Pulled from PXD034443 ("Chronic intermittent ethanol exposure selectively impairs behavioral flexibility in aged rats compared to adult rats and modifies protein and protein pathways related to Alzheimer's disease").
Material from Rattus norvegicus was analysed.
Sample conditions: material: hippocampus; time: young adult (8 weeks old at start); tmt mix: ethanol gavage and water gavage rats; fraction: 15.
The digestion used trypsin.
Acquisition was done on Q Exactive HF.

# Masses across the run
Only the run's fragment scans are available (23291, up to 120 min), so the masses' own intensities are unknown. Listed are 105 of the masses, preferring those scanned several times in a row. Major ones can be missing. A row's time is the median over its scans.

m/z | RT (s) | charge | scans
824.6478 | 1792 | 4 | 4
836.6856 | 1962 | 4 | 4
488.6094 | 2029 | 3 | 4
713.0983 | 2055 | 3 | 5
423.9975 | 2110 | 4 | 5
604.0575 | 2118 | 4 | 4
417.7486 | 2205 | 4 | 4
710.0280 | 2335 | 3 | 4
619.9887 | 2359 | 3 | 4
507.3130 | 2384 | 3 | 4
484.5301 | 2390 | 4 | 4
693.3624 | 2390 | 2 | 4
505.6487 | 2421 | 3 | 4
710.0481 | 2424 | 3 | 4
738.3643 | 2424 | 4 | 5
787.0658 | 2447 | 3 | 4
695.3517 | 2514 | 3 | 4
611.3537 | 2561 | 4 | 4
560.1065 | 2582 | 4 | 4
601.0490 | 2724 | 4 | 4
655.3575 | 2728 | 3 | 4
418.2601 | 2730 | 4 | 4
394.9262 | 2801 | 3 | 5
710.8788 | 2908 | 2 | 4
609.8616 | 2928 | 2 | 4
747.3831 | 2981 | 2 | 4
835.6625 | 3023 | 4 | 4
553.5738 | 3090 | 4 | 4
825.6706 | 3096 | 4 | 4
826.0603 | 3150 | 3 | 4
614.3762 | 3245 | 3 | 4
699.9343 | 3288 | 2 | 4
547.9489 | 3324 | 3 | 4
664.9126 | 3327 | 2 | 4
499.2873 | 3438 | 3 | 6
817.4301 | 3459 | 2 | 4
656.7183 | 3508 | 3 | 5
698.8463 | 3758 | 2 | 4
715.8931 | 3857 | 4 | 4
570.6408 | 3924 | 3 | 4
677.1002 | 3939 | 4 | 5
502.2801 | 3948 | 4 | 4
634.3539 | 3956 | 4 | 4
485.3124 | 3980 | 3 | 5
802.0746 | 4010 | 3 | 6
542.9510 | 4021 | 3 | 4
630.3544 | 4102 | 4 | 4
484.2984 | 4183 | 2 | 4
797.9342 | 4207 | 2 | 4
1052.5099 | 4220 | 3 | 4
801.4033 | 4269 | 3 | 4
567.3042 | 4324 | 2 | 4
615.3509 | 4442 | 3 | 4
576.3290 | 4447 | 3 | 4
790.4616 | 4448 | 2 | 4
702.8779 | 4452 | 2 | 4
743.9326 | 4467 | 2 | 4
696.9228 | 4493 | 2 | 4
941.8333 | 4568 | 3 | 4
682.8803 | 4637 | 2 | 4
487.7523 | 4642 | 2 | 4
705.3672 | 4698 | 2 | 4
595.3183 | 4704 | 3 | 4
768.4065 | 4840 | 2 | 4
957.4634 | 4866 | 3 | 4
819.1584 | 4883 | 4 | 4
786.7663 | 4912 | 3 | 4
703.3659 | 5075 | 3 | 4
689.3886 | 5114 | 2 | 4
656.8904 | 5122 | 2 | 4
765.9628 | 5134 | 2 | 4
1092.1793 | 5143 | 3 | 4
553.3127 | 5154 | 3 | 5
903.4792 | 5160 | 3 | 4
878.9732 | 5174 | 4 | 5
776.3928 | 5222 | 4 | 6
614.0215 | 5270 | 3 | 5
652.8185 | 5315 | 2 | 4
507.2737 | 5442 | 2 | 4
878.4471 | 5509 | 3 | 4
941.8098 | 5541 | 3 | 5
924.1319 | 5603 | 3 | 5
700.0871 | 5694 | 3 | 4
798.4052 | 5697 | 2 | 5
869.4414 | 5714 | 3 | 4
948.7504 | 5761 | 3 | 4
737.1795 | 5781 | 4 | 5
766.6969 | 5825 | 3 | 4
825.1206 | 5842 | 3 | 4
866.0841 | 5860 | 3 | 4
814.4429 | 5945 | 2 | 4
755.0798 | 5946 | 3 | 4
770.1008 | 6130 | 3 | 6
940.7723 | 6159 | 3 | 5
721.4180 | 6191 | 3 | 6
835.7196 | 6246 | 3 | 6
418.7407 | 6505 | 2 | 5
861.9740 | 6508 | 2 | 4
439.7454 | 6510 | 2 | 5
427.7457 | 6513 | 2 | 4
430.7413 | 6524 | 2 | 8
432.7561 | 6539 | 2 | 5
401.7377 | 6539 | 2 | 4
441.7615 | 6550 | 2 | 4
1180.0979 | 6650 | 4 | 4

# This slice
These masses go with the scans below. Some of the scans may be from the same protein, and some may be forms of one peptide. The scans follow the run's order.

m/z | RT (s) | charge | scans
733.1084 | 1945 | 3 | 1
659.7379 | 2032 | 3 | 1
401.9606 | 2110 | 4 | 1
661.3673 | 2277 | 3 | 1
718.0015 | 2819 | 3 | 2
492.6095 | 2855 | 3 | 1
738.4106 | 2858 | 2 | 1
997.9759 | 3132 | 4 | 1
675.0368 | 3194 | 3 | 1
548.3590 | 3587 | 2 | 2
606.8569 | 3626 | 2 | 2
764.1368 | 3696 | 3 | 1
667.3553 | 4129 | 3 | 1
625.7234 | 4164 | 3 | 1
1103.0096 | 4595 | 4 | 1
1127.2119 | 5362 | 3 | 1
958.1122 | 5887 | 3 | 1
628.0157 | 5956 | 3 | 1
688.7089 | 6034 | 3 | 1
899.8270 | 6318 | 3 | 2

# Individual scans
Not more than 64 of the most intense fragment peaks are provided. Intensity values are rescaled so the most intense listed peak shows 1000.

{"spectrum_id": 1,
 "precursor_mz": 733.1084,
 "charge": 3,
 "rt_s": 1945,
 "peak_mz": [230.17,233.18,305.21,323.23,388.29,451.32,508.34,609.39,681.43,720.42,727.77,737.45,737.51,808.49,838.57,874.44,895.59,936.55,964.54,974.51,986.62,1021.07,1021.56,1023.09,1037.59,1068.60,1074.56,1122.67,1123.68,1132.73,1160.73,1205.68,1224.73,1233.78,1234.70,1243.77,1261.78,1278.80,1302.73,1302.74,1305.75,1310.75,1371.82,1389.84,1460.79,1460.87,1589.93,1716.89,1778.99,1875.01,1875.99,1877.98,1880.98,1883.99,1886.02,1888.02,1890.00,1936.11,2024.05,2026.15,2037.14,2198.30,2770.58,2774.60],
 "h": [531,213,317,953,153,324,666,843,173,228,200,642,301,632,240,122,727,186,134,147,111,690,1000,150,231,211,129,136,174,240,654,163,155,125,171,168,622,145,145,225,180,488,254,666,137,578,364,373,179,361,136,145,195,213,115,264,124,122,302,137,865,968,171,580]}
Fragment assignments: {"305.21": "whole tag", "451.32": "y1", "508.34": "y2", "609.39": "y3", "720.42": "y4-NH3", "737.45": "y4", "737.51": "b1", "808.49": "y5", "838.57": "b2", "895.59": "b3", "936.55": "y6", "1037.59": "y7", "1132.73": "a6", "1160.73": "b6", "1205.68": "y9", "1233.78": "a7", "1243.77": "b7-H2O", "1261.78": "b7", "1302.73": "y10", "1371.82": "b8-H2O", "1389.84": "b8", "1460.87": "b9"}
Top candidate: (tmtpro)-K(tmtpro)TGPPATQAQTGK(tmtpro)
How sure: 99%
Source protein: Treacher Collins Franceschetti syndrome 1, homolog (Predicted), isoform CRA_a (Tcof1_predicted, A6IXE0)

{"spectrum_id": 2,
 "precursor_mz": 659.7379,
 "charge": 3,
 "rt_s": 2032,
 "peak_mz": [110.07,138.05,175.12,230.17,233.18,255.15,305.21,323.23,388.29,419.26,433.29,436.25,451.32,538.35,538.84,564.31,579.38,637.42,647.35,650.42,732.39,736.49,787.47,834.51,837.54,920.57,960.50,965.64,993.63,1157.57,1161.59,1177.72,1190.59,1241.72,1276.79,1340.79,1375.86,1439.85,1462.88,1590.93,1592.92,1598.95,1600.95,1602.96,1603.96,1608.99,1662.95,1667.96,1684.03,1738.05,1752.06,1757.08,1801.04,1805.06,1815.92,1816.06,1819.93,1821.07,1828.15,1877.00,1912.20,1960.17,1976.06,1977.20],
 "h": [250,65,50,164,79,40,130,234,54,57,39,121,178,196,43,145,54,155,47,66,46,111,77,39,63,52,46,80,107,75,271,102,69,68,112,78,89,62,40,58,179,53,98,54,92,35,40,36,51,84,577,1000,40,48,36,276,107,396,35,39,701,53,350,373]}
Fragment assignments: {"305.21": "whole tag", "433.29": "b2++", "451.32": "y1", "538.35": "y2", "637.42": "y3", "736.49": "y4", "837.54": "y5", "920.57": "y6-CH4SO", "965.64": "a3", "993.63": "b3", "1177.72": "b5-CH4SO", "1241.72": "b5", "1276.79": "b6-CH4SO", "1340.79": "b6", "1375.86": "b7-CH4SO", "1439.85": "b7", "1462.88": "b8-CH4SO", "1977.20": "parent"}
Top candidate: (tmtpro)-K(tmtpro)QQM(ox)TVVSK(tmtpro)
How sure: 90%
Source protein: Aminomethyltransferase (Amt, Q5XI85)
Probably co-isolated: (tmtpro)-NPSELDTEHAQK(tmtpro), 3+, precursor 659.69. Ions: y2 579.38, y3 650.42, b4 732.39, y4 787.47, b6 960.50, b8 1190.59

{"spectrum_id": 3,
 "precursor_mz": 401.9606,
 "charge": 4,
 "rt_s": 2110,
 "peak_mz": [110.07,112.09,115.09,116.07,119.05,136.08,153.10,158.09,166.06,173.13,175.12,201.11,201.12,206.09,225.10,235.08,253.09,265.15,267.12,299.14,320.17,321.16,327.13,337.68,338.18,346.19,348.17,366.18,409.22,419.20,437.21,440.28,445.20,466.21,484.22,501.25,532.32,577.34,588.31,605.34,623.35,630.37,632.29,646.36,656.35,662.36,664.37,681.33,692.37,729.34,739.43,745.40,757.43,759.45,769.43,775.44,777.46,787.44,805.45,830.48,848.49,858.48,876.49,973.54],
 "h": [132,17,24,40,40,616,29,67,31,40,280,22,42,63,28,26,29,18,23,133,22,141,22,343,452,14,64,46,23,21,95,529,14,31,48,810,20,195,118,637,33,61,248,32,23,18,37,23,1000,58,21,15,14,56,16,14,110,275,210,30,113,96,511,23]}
Fragment assignments: {"110.07": "Imm-H", "112.09": "Imm-R-NH3", "136.08": "Imm-Y", "158.09": "y1-NH3", "173.13": "int SL-CO", "175.12": "y1", "201.12": "int SL", "225.10": "int HS", "299.14": "int YY-CO", "320.17": "y2-H2O", "321.16": "y2-NH3", "327.13": "int YY", "337.68": "b3-H2O++", "338.18": "y2", "409.22": "int HSLA", "440.28": "a1", "484.22": "y3-NH3", "501.25": "y3", "577.34": "a2", "605.34": "b2", "632.29": "y4", "664.37": "a3", "692.37": "b3", "729.34": "y5", "777.46": "a4", "787.44": "b4-H2O", "805.45": "b4", "848.49": "a5", "858.48": "b5-H2O", "876.49": "b5", "973.54": "b6"}
Top candidate: (tmtpro)-YHSLAPMYYR
How sure: 99%
Source protein: small monomeric GTPase (Rab5c, F7ERX6)

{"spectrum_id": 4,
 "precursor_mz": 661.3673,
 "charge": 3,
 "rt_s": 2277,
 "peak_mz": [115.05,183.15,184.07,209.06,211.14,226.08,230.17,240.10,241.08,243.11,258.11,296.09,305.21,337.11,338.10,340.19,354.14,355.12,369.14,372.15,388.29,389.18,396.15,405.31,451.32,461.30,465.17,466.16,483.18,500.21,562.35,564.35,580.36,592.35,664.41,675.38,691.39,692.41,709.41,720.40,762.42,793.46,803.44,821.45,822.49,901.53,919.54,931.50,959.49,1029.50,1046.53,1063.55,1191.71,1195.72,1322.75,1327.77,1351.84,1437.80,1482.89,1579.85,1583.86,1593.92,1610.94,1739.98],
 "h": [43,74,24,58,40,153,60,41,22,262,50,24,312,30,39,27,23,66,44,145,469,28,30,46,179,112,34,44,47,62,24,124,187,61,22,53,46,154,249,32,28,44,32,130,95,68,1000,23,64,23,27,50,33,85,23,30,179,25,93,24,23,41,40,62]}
Fragment assignments: {"183.15": "int PL-CO", "211.14": "int PL", "226.08": "b2-NH3", "240.10": "int QE-H2O", "243.11": "b2", "258.11": "int QE", "305.21": "whole tag", "340.19": "int PLE", "354.14": "b3-H2O", "355.12": "b3-NH3", "372.15": "b3", "451.32": "y1", "483.18": "b4-NH3", "500.21": "b4", "562.35": "y2-H2O", "564.35": "int MK(tmtpro)", "580.36": "y2", "691.39": "y3-H2O", "692.41": "int QMK(tmtpro)", "709.41": "y3", "821.45": "int EQMK(tmtpro)", "822.49": "y4", "901.53": "y5-H2O", "919.54": "y5", "1046.53": "b6-NH3", "1063.55": "b6", "1351.84": "y6", "1482.89": "y7", "1593.92": "y8-NH3", "1610.94": "y8", "1739.98": "y9"}
Top candidate: NQEQMK(tmtpro)PLEEK(tmtpro)
How sure: 99%
Source protein: 26S proteasome regulatory subunit 4 (Psmc1, P62193)

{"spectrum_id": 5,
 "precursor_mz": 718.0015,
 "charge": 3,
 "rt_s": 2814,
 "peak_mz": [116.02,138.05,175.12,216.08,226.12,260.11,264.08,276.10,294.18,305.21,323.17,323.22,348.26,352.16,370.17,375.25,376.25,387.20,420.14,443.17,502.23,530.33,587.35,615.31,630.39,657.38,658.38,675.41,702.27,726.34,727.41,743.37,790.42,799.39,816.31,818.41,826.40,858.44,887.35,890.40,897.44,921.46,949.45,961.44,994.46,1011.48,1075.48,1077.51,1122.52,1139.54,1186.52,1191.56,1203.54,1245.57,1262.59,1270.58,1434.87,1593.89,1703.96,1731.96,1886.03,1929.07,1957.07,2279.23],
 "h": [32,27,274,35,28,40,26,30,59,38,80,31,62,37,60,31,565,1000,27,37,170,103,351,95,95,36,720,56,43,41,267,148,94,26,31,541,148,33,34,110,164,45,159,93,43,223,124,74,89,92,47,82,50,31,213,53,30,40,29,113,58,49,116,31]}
Fragment assignments: {"175.12": "y1", "260.11": "int MQ", "276.10": "int M(ox)Q", "305.21": "whole tag", "348.26": "a1", "370.17": "y3-NH3", "376.25": "b1", "387.20": "y3", "420.14": "int C(cam)MQ", "443.17": "int PGGAC(cam)", "502.23": "y4", "530.33": "b3", "587.35": "b4", "615.31": "y5", "630.39": "a5", "658.38": "b5", "726.34": "y6-NH3", "743.37": "y6", "790.42": "a6", "818.41": "b6", "826.40": "y7-CH4SO", "890.40": "y7", "897.44": "y8-CH4SO", "921.46": "a7", "949.45": "b7", "961.44": "y8", "1011.48": "y9-CH4SO", "1075.48": "y9", "1077.51": "b8", "1139.54": "y10-CH4SO", "1186.52": "y10-NH3", "1191.56": "b9", "1203.54": "y10", "1245.57": "b10-NH3", "1262.59": "b10", "1270.58": "y11-CH4SO"}
Top candidate: (tmtpro)-APGGAC(cam)MQNAM(ox)QLDPDR
How sure: 99%
Source protein: ADP-ribosylhydrolase ARH1 (Adprh, Q02589)

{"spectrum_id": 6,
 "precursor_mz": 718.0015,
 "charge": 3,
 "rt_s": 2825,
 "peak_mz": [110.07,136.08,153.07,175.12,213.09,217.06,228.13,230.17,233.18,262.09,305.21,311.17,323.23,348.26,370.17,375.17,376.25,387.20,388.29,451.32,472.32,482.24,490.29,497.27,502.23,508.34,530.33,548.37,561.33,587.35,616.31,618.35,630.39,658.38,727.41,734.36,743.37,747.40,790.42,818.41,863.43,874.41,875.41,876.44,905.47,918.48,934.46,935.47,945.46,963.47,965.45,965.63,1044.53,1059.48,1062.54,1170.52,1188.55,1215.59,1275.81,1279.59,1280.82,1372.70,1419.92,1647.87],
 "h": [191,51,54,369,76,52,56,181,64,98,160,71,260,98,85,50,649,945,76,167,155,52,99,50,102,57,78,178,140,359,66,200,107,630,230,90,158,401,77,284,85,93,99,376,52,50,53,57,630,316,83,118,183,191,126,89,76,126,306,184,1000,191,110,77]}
The same precursor as scan 5 and at about the same time. A modification may sit on another residue here, which would move the fragments between the two sites. Shared peaks include scan 5's b3, b4, b5, b6, y1, y3, y4 and y6.
Fragment assignments: {"175.12": "y1", "213.09": "int DP", "305.21": "whole tag", "348.26": "a1", "370.17": "y3-NH3", "376.25": "b1", "387.20": "y3", "502.23": "y4", "530.33": "b3", "587.35": "b4", "630.39": "a5", "658.38": "b5", "743.37": "y6", "790.42": "a6", "818.41": "b6", "874.41": "y7", "875.41": "y7 isotope", "945.46": "y8", "965.45": "b7", "1059.48": "y9", "1170.52": "y10-NH3"}
Top candidate: (tmtpro)-APGGAC(cam)M(ox)QNAMQLDPDR
How sure: 99%
Source protein: ADP-ribosylhydrolase ARH1 (Adprh, Q02589)

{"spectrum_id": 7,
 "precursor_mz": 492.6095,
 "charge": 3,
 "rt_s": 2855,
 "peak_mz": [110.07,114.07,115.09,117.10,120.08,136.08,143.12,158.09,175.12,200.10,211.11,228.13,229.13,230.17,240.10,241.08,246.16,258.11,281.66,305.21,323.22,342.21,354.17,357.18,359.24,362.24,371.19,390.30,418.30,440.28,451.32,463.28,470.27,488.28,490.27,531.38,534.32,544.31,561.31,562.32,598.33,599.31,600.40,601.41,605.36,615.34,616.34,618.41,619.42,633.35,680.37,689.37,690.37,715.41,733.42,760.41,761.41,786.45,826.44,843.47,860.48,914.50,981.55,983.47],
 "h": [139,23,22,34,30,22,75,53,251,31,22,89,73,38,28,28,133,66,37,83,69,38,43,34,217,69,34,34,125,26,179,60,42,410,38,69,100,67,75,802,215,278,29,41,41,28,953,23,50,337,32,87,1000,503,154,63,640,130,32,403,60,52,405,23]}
Fragment assignments: {"158.09": "y1-NH3", "175.12": "y1", "200.10": "int AAG", "228.13": "int VQ", "229.13": "y2-NH3", "240.10": "int QE-H2O", "246.16": "y2", "258.11": "int QE", "305.21": "whole tag", "342.21": "y3-NH3", "357.18": "int VQE", "359.24": "y3", "362.24": "b1", "371.19": "int QEL", "463.28": "a2", "470.27": "y4-H2O", "488.28": "y4", "534.32": "a3", "544.31": "b3-H2O", "562.32": "b3", "598.33": "y5-H2O", "599.31": "y5-NH3", "605.36": "a4", "615.34": "b4-H2O", "616.34": "y5", "633.35": "b4", "690.37": "b5", "715.41": "y6", "733.42": "a6", "761.41": "b6", "786.45": "y7", "826.44": "y8-NH3", "843.47": "y8", "860.48": "b7", "914.50": "y9"}
Top candidate: (tmtpro)-GEAAGAVQELAR
How sure: 99%
Source protein: ProSAAS (Pcsk1n, Q9QXU9)

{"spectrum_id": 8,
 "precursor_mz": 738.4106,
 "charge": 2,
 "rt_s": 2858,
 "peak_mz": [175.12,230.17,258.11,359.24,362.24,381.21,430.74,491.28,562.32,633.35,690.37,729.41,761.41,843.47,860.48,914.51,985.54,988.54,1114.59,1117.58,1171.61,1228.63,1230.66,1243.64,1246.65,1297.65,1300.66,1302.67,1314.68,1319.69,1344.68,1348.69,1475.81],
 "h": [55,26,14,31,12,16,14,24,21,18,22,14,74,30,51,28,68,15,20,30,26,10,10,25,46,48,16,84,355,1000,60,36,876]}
The same neutral mass as scan 7, in a different charge state and at about the same time. The peaks in common include that scan's b4, b5, b6, b7, y1, y3, y8 and y9.
Fragment assignments: {"175.12": "y1", "359.24": "y3", "362.24": "b1", "491.28": "b2", "562.32": "b3", "633.35": "b4", "690.37": "b5", "729.41": "parent-H2O++", "761.41": "b6", "843.47": "y8", "860.48": "b7", "914.51": "y9", "985.54": "y10", "988.54": "b8", "1114.59": "y11", "1117.58": "b9", "1230.66": "b10", "1475.81": "parent"}
Top candidate: (tmtpro)-GEAAGAVQELAR
How sure: 99%
Source protein: ProSAAS (Pcsk1n, Q9QXU9)

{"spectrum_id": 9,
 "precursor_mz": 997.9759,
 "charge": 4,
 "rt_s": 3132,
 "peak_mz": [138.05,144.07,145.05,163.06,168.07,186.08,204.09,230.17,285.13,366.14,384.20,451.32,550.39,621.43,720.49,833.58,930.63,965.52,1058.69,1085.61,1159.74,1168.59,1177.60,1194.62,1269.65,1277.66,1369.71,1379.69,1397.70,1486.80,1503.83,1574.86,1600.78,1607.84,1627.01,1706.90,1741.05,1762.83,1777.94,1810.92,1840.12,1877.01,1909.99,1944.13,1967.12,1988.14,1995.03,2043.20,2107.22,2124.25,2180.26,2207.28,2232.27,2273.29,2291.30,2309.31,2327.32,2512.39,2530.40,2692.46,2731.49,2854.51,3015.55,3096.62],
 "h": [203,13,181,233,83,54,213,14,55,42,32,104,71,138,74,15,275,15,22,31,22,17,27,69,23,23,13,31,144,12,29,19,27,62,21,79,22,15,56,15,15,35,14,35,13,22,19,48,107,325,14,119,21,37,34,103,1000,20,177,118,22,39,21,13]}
Fragment assignments: {"138.05": "HexNAc fragment oxonium", "144.07": "HexNAc fragment oxonium", "168.07": "HexNAc-2H2O oxonium", "186.08": "HexNAc-H2O oxonium", "204.09": "HexNAc oxonium", "366.14": "HexHexNAc oxonium", "451.32": "y1", "550.39": "y2", "621.43": "y3", "720.49": "y4", "833.58": "y5", "930.63": "y6", "965.52": "b5", "1058.69": "y7", "1159.74": "y8", "1177.60": "b7-NH3", "1194.62": "b7", "1486.80": "b10-NH3", "1503.83": "b10", "1574.86": "b11", "2124.25": "Y0", "2327.32": "Y1", "2530.40": "Y2", "2692.46": "Y3", "2854.51": "Y4"}
Top candidate: (tmtpro)-FHVN(HexNAc2Hex9)YTQPLVAVK(tmtpro)
How sure: 90%
Source protein: Sodium/potassium-transporting ATPase subunit beta-2 (Atp1b2, P13638)

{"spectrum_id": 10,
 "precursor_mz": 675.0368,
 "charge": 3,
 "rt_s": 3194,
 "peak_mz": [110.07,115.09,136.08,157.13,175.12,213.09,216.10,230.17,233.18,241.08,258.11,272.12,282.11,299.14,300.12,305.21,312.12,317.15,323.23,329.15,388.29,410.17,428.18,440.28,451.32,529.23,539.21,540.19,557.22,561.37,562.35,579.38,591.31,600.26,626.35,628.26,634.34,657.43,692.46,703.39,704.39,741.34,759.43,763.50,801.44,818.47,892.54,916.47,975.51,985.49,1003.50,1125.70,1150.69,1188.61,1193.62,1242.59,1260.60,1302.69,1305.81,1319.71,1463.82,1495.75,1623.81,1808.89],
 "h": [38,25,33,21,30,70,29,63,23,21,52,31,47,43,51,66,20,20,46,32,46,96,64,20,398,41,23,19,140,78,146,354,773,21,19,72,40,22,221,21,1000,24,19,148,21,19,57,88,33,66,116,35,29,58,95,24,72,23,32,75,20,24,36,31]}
Fragment assignments: {"213.09": "int PN(deam)", "216.10": "int SQ", "258.11": "int QE", "282.11": "int PN(deam)S-H2O", "300.12": "int PN(deam)S", "305.21": "whole tag", "329.15": "int QEA", "428.18": "int PN(deam)SQ", "451.32": "y1", "557.22": "int PN(deam)SQE", "561.37": "y2-H2O", "562.35": "y2-NH3", "579.38": "y2", "591.31": "b4", "628.26": "int PN(deam)SQEA", "692.46": "y3", "704.39": "b5", "763.50": "y4", "801.44": "b6", "892.54": "y5", "916.47": "b7", "975.51": "a8", "985.49": "b8-H2O", "1003.50": "b8", "1242.59": "b10-H2O", "1260.60": "b10", "1302.69": "y9-NH3", "1319.71": "y9"}
Top candidate: (tmtpro)-GGGDLPN(deam)SQEALQK(tmtpro)
How sure: 99%
Source protein: Putative hydrolase DDAH2 (Ddah2, Q6MG60)

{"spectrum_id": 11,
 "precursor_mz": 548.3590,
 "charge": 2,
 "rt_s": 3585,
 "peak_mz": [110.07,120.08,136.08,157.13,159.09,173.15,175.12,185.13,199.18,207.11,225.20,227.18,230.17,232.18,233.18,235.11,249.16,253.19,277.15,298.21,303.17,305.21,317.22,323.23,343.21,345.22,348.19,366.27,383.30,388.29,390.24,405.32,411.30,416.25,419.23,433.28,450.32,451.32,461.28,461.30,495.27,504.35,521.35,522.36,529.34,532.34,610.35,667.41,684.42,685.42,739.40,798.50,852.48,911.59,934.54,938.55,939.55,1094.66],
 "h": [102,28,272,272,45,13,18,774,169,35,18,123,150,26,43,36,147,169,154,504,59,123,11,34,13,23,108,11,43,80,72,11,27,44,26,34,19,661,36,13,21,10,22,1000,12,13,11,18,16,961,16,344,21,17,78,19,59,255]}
Fragment assignments: {"136.08": "Imm-Y", "157.13": "a2", "185.13": "b2", "199.18": "int IL-CO", "207.11": "int YA-CO", "227.18": "int IL", "235.11": "int YA", "249.16": "int LY-CO", "277.15": "int LY", "298.21": "b3", "305.21": "whole tag", "348.19": "int LYA", "383.30": "a4", "390.24": "int ILY", "411.30": "b4", "451.32": "y1", "461.28": "int AILY", "504.35": "y2-H2O", "522.36": "y2", "667.41": "y3-H2O", "685.42": "y3", "798.50": "y4", "911.59": "y5"}
Top candidate: LAILYAK(tmtpro)
How sure: 98%
Source protein: Hsc70-interacting protein (St13, P50503)

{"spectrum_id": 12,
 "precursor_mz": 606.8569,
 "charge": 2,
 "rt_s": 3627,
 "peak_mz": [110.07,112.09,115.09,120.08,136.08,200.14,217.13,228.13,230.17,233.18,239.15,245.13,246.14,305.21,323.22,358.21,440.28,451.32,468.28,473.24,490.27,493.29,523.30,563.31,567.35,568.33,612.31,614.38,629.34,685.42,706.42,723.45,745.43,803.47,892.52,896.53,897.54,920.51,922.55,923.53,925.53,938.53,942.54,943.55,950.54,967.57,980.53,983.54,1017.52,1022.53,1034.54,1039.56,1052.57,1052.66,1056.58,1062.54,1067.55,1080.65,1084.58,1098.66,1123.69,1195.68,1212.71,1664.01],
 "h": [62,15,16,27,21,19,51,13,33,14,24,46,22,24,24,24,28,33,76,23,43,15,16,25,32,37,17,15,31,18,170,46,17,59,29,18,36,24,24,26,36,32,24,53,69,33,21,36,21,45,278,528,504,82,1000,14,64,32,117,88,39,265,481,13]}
Fragment assignments: {"112.09": "Imm-R-NH3", "120.08": "Imm-F", "136.08": "Imm-Y", "228.13": "y2-H2O", "246.14": "y2", "305.21": "whole tag", "440.28": "a1", "468.28": "b1", "473.24": "y4-NH3", "490.27": "y4", "567.35": "b2", "629.34": "y5-NH3", "706.42": "b3-NH3", "723.45": "b3", "745.43": "y6", "803.47": "b4-NH3", "950.54": "b5-NH3", "967.57": "b5", "1052.66": "a6", "1080.65": "b6", "1212.71": "parent"}
Top candidate: (tmtpro)-YVRPFLN
How sure: 55%
Source protein: 26S proteasome non-ATPase regulatory subunit 11 (Psmd11, F1LMZ8), if the peptide is right

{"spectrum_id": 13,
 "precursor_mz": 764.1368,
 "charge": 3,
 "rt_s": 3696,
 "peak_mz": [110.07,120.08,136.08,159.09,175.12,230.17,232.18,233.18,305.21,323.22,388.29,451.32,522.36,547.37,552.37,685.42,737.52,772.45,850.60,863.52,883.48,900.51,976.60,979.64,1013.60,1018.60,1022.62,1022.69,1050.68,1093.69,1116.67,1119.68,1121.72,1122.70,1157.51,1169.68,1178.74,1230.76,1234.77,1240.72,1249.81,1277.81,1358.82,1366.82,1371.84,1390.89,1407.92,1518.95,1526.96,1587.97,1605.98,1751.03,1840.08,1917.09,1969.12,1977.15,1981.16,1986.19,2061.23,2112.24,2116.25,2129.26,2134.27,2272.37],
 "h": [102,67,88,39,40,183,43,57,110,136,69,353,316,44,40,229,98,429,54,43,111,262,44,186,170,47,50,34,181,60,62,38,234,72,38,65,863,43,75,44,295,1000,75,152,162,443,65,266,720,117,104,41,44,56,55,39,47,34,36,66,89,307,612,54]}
Fragment assignments: {"136.08": "Imm-Y", "305.21": "whole tag", "451.32": "y1", "522.36": "y2", "685.42": "y3", "737.52": "b1", "772.45": "y4", "850.60": "b2", "883.48": "y5-NH3", "900.51": "y5", "979.64": "b3", "1013.60": "y6", "1022.69": "a4", "1050.68": "b4", "1121.72": "b5", "1169.68": "y8", "1178.74": "b6", "1240.72": "y9", "1249.81": "a7", "1277.81": "b7", "1390.89": "b8", "1518.95": "b9", "1587.97": "b10-H2O", "1605.98": "b10", "1751.03": "b11-H2O", "1840.08": "b12"}
Top candidate: (tmtpro)-K(tmtpro)IEAAGVIQSYAK(tmtpro)
How sure: 99%
Source protein: Pericentriolar material 1 (Pcm1, A0A8I5ZUW5)

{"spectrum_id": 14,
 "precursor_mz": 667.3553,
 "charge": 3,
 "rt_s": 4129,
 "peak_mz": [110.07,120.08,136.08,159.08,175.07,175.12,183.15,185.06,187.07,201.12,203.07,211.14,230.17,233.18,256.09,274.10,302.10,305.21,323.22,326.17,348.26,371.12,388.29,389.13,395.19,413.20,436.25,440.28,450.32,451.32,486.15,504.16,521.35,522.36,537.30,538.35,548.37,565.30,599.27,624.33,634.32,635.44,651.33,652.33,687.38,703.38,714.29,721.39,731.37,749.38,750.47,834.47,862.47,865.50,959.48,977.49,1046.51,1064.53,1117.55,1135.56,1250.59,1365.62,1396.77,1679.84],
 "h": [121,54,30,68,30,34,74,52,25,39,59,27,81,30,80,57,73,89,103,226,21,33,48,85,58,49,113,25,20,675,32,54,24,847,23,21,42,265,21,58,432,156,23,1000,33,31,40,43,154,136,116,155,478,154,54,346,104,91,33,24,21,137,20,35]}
Fragment assignments: {"159.08": "int SA", "175.07": "int DS-CO", "183.15": "int PI-CO", "185.06": "int DS-H2O", "187.07": "int AD", "203.07": "int DS", "211.14": "int PI", "256.09": "int DSA-H2O", "274.10": "int DSA", "302.10": "int ADD", "305.21": "whole tag", "326.17": "int PID", "389.13": "int DSAD", "413.20": "int SPID", "436.25": "b1", "451.32": "y1", "522.36": "y2", "537.30": "a2", "565.30": "b2", "599.27": "int PIDSAD", "624.33": "a3", "634.32": "b3-H2O", "635.44": "y3", "652.33": "b3", "721.39": "a4", "731.37": "b4-H2O", "749.38": "b4", "750.47": "y4", "834.47": "a5", "862.47": "b5", "865.50": "y5", "959.48": "b6-H2O", "977.49": "b6", "1046.51": "b7-H2O", "1064.53": "b7", "1117.55": "b8-H2O", "1135.56": "b8", "1250.59": "b9", "1365.62": "b10"}
Top candidate: (tmtpro)-MESPIDSADDLAK(tmtpro)
How sure: 99%
Source protein: Glutamate receptor ionotropic, kainate 2 (Grik2, P42260) (or a close relative)

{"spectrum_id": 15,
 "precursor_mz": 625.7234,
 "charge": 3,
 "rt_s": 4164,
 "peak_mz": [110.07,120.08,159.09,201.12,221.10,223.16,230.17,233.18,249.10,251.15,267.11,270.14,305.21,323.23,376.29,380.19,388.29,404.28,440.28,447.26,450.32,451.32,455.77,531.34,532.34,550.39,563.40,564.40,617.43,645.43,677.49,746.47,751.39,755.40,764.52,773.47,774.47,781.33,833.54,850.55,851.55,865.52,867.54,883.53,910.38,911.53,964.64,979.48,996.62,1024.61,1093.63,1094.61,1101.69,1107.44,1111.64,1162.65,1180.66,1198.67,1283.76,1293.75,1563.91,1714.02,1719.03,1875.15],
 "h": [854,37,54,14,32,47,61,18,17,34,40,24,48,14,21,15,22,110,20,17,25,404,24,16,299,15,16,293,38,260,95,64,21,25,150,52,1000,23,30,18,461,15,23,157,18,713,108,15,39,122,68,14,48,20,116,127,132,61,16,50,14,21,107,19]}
Fragment assignments: {"110.07": "Imm-H", "201.12": "int IS", "223.16": "int HI-CO", "249.10": "int EH-H2O", "251.15": "int HI", "267.11": "int EH", "305.21": "whole tag", "376.29": "a1", "380.19": "int IEH", "404.28": "b1", "447.26": "b5-H2O++", "451.32": "y1", "532.34": "b2", "564.40": "y2", "617.43": "a3", "645.43": "b3", "677.49": "y3", "746.47": "a4", "764.52": "y4", "774.47": "b4", "833.54": "y5-H2O", "851.55": "y5", "883.53": "a5", "911.53": "b5", "964.64": "y6", "996.62": "a6", "1024.61": "b6", "1093.63": "b7-H2O", "1094.61": "b7-NH3", "1101.69": "y7", "1111.64": "b7", "1180.66": "b8-H2O", "1198.67": "b8", "1293.75": "b9-H2O", "1875.15": "parent"}
Top candidate: (tmtpro)-VQIEHISSLIK(tmtpro)
How sure: 99%
Source protein: 26S proteasome non-ATPase regulatory subunit 11 (Psmd11, F1LMZ8)

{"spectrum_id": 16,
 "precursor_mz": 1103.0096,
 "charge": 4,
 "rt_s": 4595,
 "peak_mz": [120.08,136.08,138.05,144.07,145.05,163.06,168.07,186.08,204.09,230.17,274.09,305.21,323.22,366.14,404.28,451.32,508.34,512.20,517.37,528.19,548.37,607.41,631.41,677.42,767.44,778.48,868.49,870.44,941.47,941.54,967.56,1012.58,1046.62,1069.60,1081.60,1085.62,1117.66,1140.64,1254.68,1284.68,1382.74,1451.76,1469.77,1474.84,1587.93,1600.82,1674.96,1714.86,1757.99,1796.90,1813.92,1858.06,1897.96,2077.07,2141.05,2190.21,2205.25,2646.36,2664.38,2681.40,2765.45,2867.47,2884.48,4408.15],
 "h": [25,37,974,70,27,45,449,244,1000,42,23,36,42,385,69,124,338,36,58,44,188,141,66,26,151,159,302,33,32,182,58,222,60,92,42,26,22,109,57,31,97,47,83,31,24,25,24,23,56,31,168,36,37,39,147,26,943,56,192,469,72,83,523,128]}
Fragment assignments: {"120.08": "Imm-F", "136.08": "Imm-Y", "138.05": "HexNAc fragment oxonium", "144.07": "HexNAc fragment oxonium", "168.07": "HexNAc-2H2O oxonium", "186.08": "HexNAc-H2O oxonium", "204.09": "HexNAc oxonium", "305.21": "whole tag", "366.14": "HexHexNAc oxonium", "404.28": "b1", "451.32": "y1", "508.34": "y2", "512.20": "HexHexNAcFuc oxonium", "517.37": "b2", "528.19": "Hex2HexNAc oxonium", "607.41": "y3", "631.41": "b3", "767.44": "y4", "778.48": "b4", "868.49": "y5", "941.54": "b5", "967.56": "y6", "1012.58": "b6", "1069.60": "b7", "1081.60": "y7", "1140.64": "b8", "1254.68": "b9", "1382.74": "b10", "1451.76": "b11-H2O", "1469.77": "b11", "1600.82": "b12", "1714.86": "b13", "1796.90": "b14-NH3", "1813.92": "b14", "2681.40": "Y0", "2884.48": "Y1"}
Top candidate: (tmtpro)-VINFYAGANQSMNVTC(cam)VGK(tmtpro) + an N-glycan of composition HexNAc3Hex6Fuc1 (+1727.613 Da) (site open)
How sure: 90%
Source protein: Sodium/potassium-transporting ATPase subunit beta-2 (Atp1b2, P13638)

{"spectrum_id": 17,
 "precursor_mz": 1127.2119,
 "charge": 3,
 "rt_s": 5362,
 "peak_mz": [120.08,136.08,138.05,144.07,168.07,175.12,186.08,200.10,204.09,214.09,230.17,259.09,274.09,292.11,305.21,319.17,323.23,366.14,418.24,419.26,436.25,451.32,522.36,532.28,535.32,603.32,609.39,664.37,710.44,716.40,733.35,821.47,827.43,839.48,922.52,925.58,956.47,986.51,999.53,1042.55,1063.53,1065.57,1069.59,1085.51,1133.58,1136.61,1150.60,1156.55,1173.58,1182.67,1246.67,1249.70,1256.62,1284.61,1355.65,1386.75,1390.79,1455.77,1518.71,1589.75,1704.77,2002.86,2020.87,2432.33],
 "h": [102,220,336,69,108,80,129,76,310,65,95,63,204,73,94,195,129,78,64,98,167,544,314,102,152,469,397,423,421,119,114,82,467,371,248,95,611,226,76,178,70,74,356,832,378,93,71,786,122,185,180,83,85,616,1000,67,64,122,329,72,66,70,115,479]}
Fragment assignments: {"120.08": "Imm-F", "136.08": "Imm-Y", "200.10": "int AQ", "259.09": "int EE", "305.21": "whole tag", "436.25": "b1", "451.32": "y1", "522.36": "y2", "535.32": "b2", "609.39": "y3", "664.37": "b3", "710.44": "y4", "821.47": "y5-H2O", "827.43": "b4", "839.48": "y5", "922.52": "y6-CH4SO", "956.47": "b5", "986.51": "y6", "1069.59": "y7-CH4SO", "1085.51": "b6", "1133.58": "y7", "1156.55": "b7", "1182.67": "y8-CH4SO", "1246.67": "y8", "1256.62": "a8", "1284.61": "b8", "1355.65": "b9", "1518.71": "b10", "1589.75": "b11", "1704.77": "b12", "2002.86": "b15-H2O", "2020.87": "b15"}
Top candidate: (tmtpro)-MVEYEEAQAYADDNSLLFM(ox)ETSAK(tmtpro)
How sure: 99%
Source protein: a variant or close relative of small monomeric GTPase (Rab5c, F7ERX6)

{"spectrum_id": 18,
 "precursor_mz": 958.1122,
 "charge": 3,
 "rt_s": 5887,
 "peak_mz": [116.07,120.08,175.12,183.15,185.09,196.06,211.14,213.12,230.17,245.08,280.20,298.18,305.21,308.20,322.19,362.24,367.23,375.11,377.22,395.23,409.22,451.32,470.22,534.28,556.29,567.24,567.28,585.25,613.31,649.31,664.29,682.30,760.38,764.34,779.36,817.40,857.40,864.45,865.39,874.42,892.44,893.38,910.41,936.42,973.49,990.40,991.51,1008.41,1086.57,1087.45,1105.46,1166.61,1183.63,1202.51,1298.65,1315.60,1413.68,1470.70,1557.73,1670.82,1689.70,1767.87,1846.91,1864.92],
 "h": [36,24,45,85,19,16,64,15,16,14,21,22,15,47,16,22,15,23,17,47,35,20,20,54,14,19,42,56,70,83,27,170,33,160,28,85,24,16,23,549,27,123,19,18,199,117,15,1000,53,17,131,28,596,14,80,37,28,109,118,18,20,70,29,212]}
Fragment assignments: {"120.08": "Imm-F", "175.12": "y1", "183.15": "int PL-CO", "211.14": "int PL", "245.08": "int DE", "298.18": "int PLS", "305.21": "whole tag", "308.20": "int PPL", "322.19": "y2", "362.24": "b1", "367.23": "int PLVG", "375.11": "int SGDD", "395.23": "int PPLS", "409.22": "y3", "470.22": "int PLSGD", "534.28": "b3", "556.29": "y4", "567.28": "int PPLSGD", "585.25": "int PLSGDD", "613.31": "y5", "649.31": "b4", "760.38": "y6", "764.34": "b5", "817.40": "y7", "857.40": "y8-NH3", "865.39": "a6", "874.42": "y8", "893.38": "b6", "973.49": "y9", "990.40": "b7-H2O", "1008.41": "b7", "1086.57": "y10", "1087.45": "b8-H2O", "1105.46": "b8", "1166.61": "y11-NH3", "1183.63": "y11", "1202.51": "b9", "1298.65": "y12", "1315.60": "b10", "1413.68": "y13", "1470.70": "y14", "1557.73": "y15", "1670.82": "y16", "1689.70": "b14", "1767.87": "y17", "1846.91": "y18-H2O", "1864.92": "y18"}
Top candidate: (tmtpro)-GGDDDEDPPLSGDDPLVGGFGFSFR
How sure: 99%
Source protein: Adenylate cyclase type 5 (Adcy5, Q04400)

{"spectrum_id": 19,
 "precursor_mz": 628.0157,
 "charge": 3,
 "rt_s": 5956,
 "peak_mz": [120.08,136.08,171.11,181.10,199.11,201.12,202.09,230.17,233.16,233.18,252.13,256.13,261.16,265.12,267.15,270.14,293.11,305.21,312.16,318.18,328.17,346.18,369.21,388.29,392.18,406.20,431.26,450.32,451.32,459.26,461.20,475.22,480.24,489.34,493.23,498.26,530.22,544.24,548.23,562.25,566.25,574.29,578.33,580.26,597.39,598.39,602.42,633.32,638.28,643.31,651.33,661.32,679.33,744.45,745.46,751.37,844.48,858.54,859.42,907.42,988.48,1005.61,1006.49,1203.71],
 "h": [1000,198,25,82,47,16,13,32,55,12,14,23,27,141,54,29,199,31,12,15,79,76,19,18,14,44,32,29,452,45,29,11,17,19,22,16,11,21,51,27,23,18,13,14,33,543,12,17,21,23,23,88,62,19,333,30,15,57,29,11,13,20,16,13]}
Fragment assignments: {"120.08": "Imm-F", "136.08": "Imm-Y", "171.11": "int PT-CO", "181.10": "int PT-H2O", "199.11": "int PT", "201.12": "int IS", "233.16": "int FL-CO", "261.16": "int FL", "265.12": "a2", "293.11": "b2", "305.21": "whole tag", "328.17": "int PTF-H2O", "346.18": "int PTF", "406.20": "b3", "451.32": "y1", "459.26": "int PTFL", "475.22": "b4-H2O", "493.23": "b4", "562.25": "b5-H2O", "580.26": "b5", "598.39": "y2", "651.33": "a6", "661.32": "b6-H2O", "679.33": "b6", "745.46": "y3", "858.54": "y4", "859.42": "b8-H2O", "1005.61": "y5", "1006.49": "b9-H2O", "1203.71": "y7"}
Top candidate: YEISSVPTFLFFK(tmtpro)
How sure: 99%
Source protein: Glutaredoxin-3 (Glrx3, Q9JLZ1)

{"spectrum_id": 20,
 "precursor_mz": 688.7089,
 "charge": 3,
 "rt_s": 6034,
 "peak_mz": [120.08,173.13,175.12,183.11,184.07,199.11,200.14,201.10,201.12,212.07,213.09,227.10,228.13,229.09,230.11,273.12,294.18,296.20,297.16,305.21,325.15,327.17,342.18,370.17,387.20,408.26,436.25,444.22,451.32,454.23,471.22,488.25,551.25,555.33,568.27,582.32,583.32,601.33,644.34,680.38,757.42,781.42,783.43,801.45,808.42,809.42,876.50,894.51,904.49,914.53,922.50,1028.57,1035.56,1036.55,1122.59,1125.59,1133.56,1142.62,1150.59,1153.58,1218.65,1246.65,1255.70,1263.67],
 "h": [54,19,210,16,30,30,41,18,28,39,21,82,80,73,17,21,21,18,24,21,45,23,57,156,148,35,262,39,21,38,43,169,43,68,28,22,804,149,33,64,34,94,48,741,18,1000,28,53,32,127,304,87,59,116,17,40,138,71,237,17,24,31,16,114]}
Fragment assignments: {"120.08": "Imm-F", "173.13": "int LS-CO", "175.12": "y1", "183.11": "int LS-H2O", "199.11": "int TP", "200.14": "int LN-CO", "201.10": "int NN-CO", "201.12": "int LS", "213.09": "int PD", "227.10": "int PE", "228.13": "int LN", "229.09": "int NN", "273.12": "y2-NH3", "305.21": "whole tag", "342.18": "int LNN", "370.17": "y3-NH3", "387.20": "y3", "408.26": "a1", "436.25": "b1", "454.23": "int PELN", "471.22": "y4-NH3", "488.25": "y4", "555.33": "a2", "568.27": "int PELNN", "583.32": "b2", "601.33": "y5", "680.38": "b3", "781.42": "a4", "783.43": "y7-H2O", "801.45": "y7", "809.42": "b4", "894.51": "a5", "904.49": "b5-H2O", "914.53": "y8", "922.50": "b5", "1028.57": "y9", "1036.55": "b6", "1122.59": "a7", "1125.59": "y10-NH3", "1133.56": "b7-NH3", "1142.62": "y10", "1150.59": "b7", "1246.65": "b8-NH3", "1255.70": "y11", "1263.67": "b8"}
Top candidate: (tmtpro)-MFPELNNLLSITPDR
How sure: 99%
Source protein: Elongator complex protein 6 (Elp6, B2RYG8)

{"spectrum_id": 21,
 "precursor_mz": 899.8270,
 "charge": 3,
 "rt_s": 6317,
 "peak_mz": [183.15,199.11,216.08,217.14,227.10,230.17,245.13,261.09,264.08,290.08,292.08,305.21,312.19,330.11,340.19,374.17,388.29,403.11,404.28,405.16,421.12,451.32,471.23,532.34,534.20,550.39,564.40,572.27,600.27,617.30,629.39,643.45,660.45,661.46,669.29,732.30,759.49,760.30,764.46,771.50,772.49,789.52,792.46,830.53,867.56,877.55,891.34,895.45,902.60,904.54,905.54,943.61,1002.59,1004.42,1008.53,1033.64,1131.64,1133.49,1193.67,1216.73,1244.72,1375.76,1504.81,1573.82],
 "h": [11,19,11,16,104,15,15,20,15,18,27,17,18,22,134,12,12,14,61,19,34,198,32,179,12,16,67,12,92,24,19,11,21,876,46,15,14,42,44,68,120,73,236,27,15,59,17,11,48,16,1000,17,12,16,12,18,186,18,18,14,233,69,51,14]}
Fragment assignments: {"199.11": "int PE-CO", "217.14": "int LM-CO", "227.10": "int PE", "245.13": "int LM", "261.09": "int ME", "264.08": "int C(cam)M-CO", "290.08": "int EC(cam)", "292.08": "int C(cam)M", "305.21": "whole tag", "340.19": "int LPE", "374.17": "int ELM", "403.11": "int MEC(cam)-H2O", "404.28": "b1", "405.16": "int C(cam)ML", "421.12": "int MEC(cam)", "451.32": "y1", "471.23": "int PELM", "532.34": "b2", "564.40": "y2", "600.27": "int PELME", "629.39": "b3", "643.45": "y3-H2O", "661.46": "y3", "760.30": "int PELMEC(cam)", "764.46": "a4", "771.50": "y4-H2O", "772.49": "y4-NH3", "789.52": "y4", "792.46": "b4", "877.55": "a5", "902.60": "y5", "905.54": "b5", "1002.59": "b6", "1033.64": "y6", "1131.64": "b7", "1193.67": "y7", "1216.73": "a8", "1244.72": "b8", "1375.76": "b9", "1504.81": "b10"}
Top candidate: (tmtpro)-VQPYLPELMEC(cam)MLQPLK(tmtpro)
How sure: 99%
Source protein: Importin 4 (Predicted), isoform CRA_b (Ipo4, A6KH24)

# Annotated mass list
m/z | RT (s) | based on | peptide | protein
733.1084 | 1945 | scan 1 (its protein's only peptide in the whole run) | (tmtpro)-K(tmtpro)TGPPATQAQTGK(tmtpro) | Treacher Collins Franceschetti syndrome 1, homolog (Predicted), isoform CRA_a (A6IXE0) (rests on one peptide)
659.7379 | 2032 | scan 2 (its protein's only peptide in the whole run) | (tmtpro)-K(tmtpro)QQM(ox)TVVSK(tmtpro) | Amt (rests on one peptide)
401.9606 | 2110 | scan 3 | (tmtpro)-YHSLAPMYYR | Rab5c
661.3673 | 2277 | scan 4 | NQEQMK(tmtpro)PLEEK(tmtpro) | Psmc1
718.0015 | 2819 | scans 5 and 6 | (tmtpro)-APGGAC(cam)MQNAM(ox)QLDPDR | Adprh
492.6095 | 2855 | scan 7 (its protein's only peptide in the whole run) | (tmtpro)-GEAAGAVQELAR | Pcsk1n (rests on one peptide)
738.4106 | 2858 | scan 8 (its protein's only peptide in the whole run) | (tmtpro)-GEAAGAVQELAR | Pcsk1n (rests on one peptide)
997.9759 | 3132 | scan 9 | (tmtpro)-FHVN(HexNAc2Hex9)YTQPLVAVK(tmtpro) | Atp1b2
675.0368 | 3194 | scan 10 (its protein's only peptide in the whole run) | (tmtpro)-GGGDLPN(deam)SQEALQK(tmtpro) | Ddah2 (rests on one peptide)
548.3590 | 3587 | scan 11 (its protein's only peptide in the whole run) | LAILYAK(tmtpro) | St13 (rests on one peptide)
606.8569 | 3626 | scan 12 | (tmtpro)-YVRPFLN (uncertain) | Psmd11, if the peptide is right
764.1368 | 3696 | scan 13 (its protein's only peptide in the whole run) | (tmtpro)-K(tmtpro)IEAAGVIQSYAK(tmtpro) | Pcm1 (rests on one peptide)
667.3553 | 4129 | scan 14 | (tmtpro)-MESPIDSADDLAK(tmtpro) | Grik2 (or a close relative)
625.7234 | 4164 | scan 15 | (tmtpro)-VQIEHISSLIK(tmtpro) | Psmd11
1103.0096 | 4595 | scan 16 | (tmtpro)-VINFYAGANQSMNVTC(cam)VGK(tmtpro) plus an N-glycan of composition HexNAc3Hex6Fuc1 (+1727.613 Da), site not determined | Atp1b2
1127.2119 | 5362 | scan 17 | (tmtpro)-MVEYEEAQAYADDNSLLFM(ox)ETSAK(tmtpro) | a variant or close relative of Rab5c
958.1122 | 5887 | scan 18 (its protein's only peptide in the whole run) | (tmtpro)-GGDDDEDPPLSGDDPLVGGFGFSFR | Adcy5 (rests on one peptide)
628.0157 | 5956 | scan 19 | YEISSVPTFLFFK(tmtpro) | Glrx3
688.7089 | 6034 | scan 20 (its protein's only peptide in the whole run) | (tmtpro)-MFPELNNLLSITPDR | Elp6 (rests on one peptide)
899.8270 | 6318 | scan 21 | (tmtpro)-VQPYLPELMEC(cam)MLQPLK(tmtpro) | Ipo4

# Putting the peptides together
- Scans 3 and 17: 2 peptides of small monomeric GTPase (Rab5c, F7ERX6) or of its close relatives.
- Scans 9 and 16: 2 peptides of Sodium/potassium-transporting ATPase subunit beta-2 (Atp1b2, P13638). These scans cover residues 185-203 and 235-247 of its 290 residues.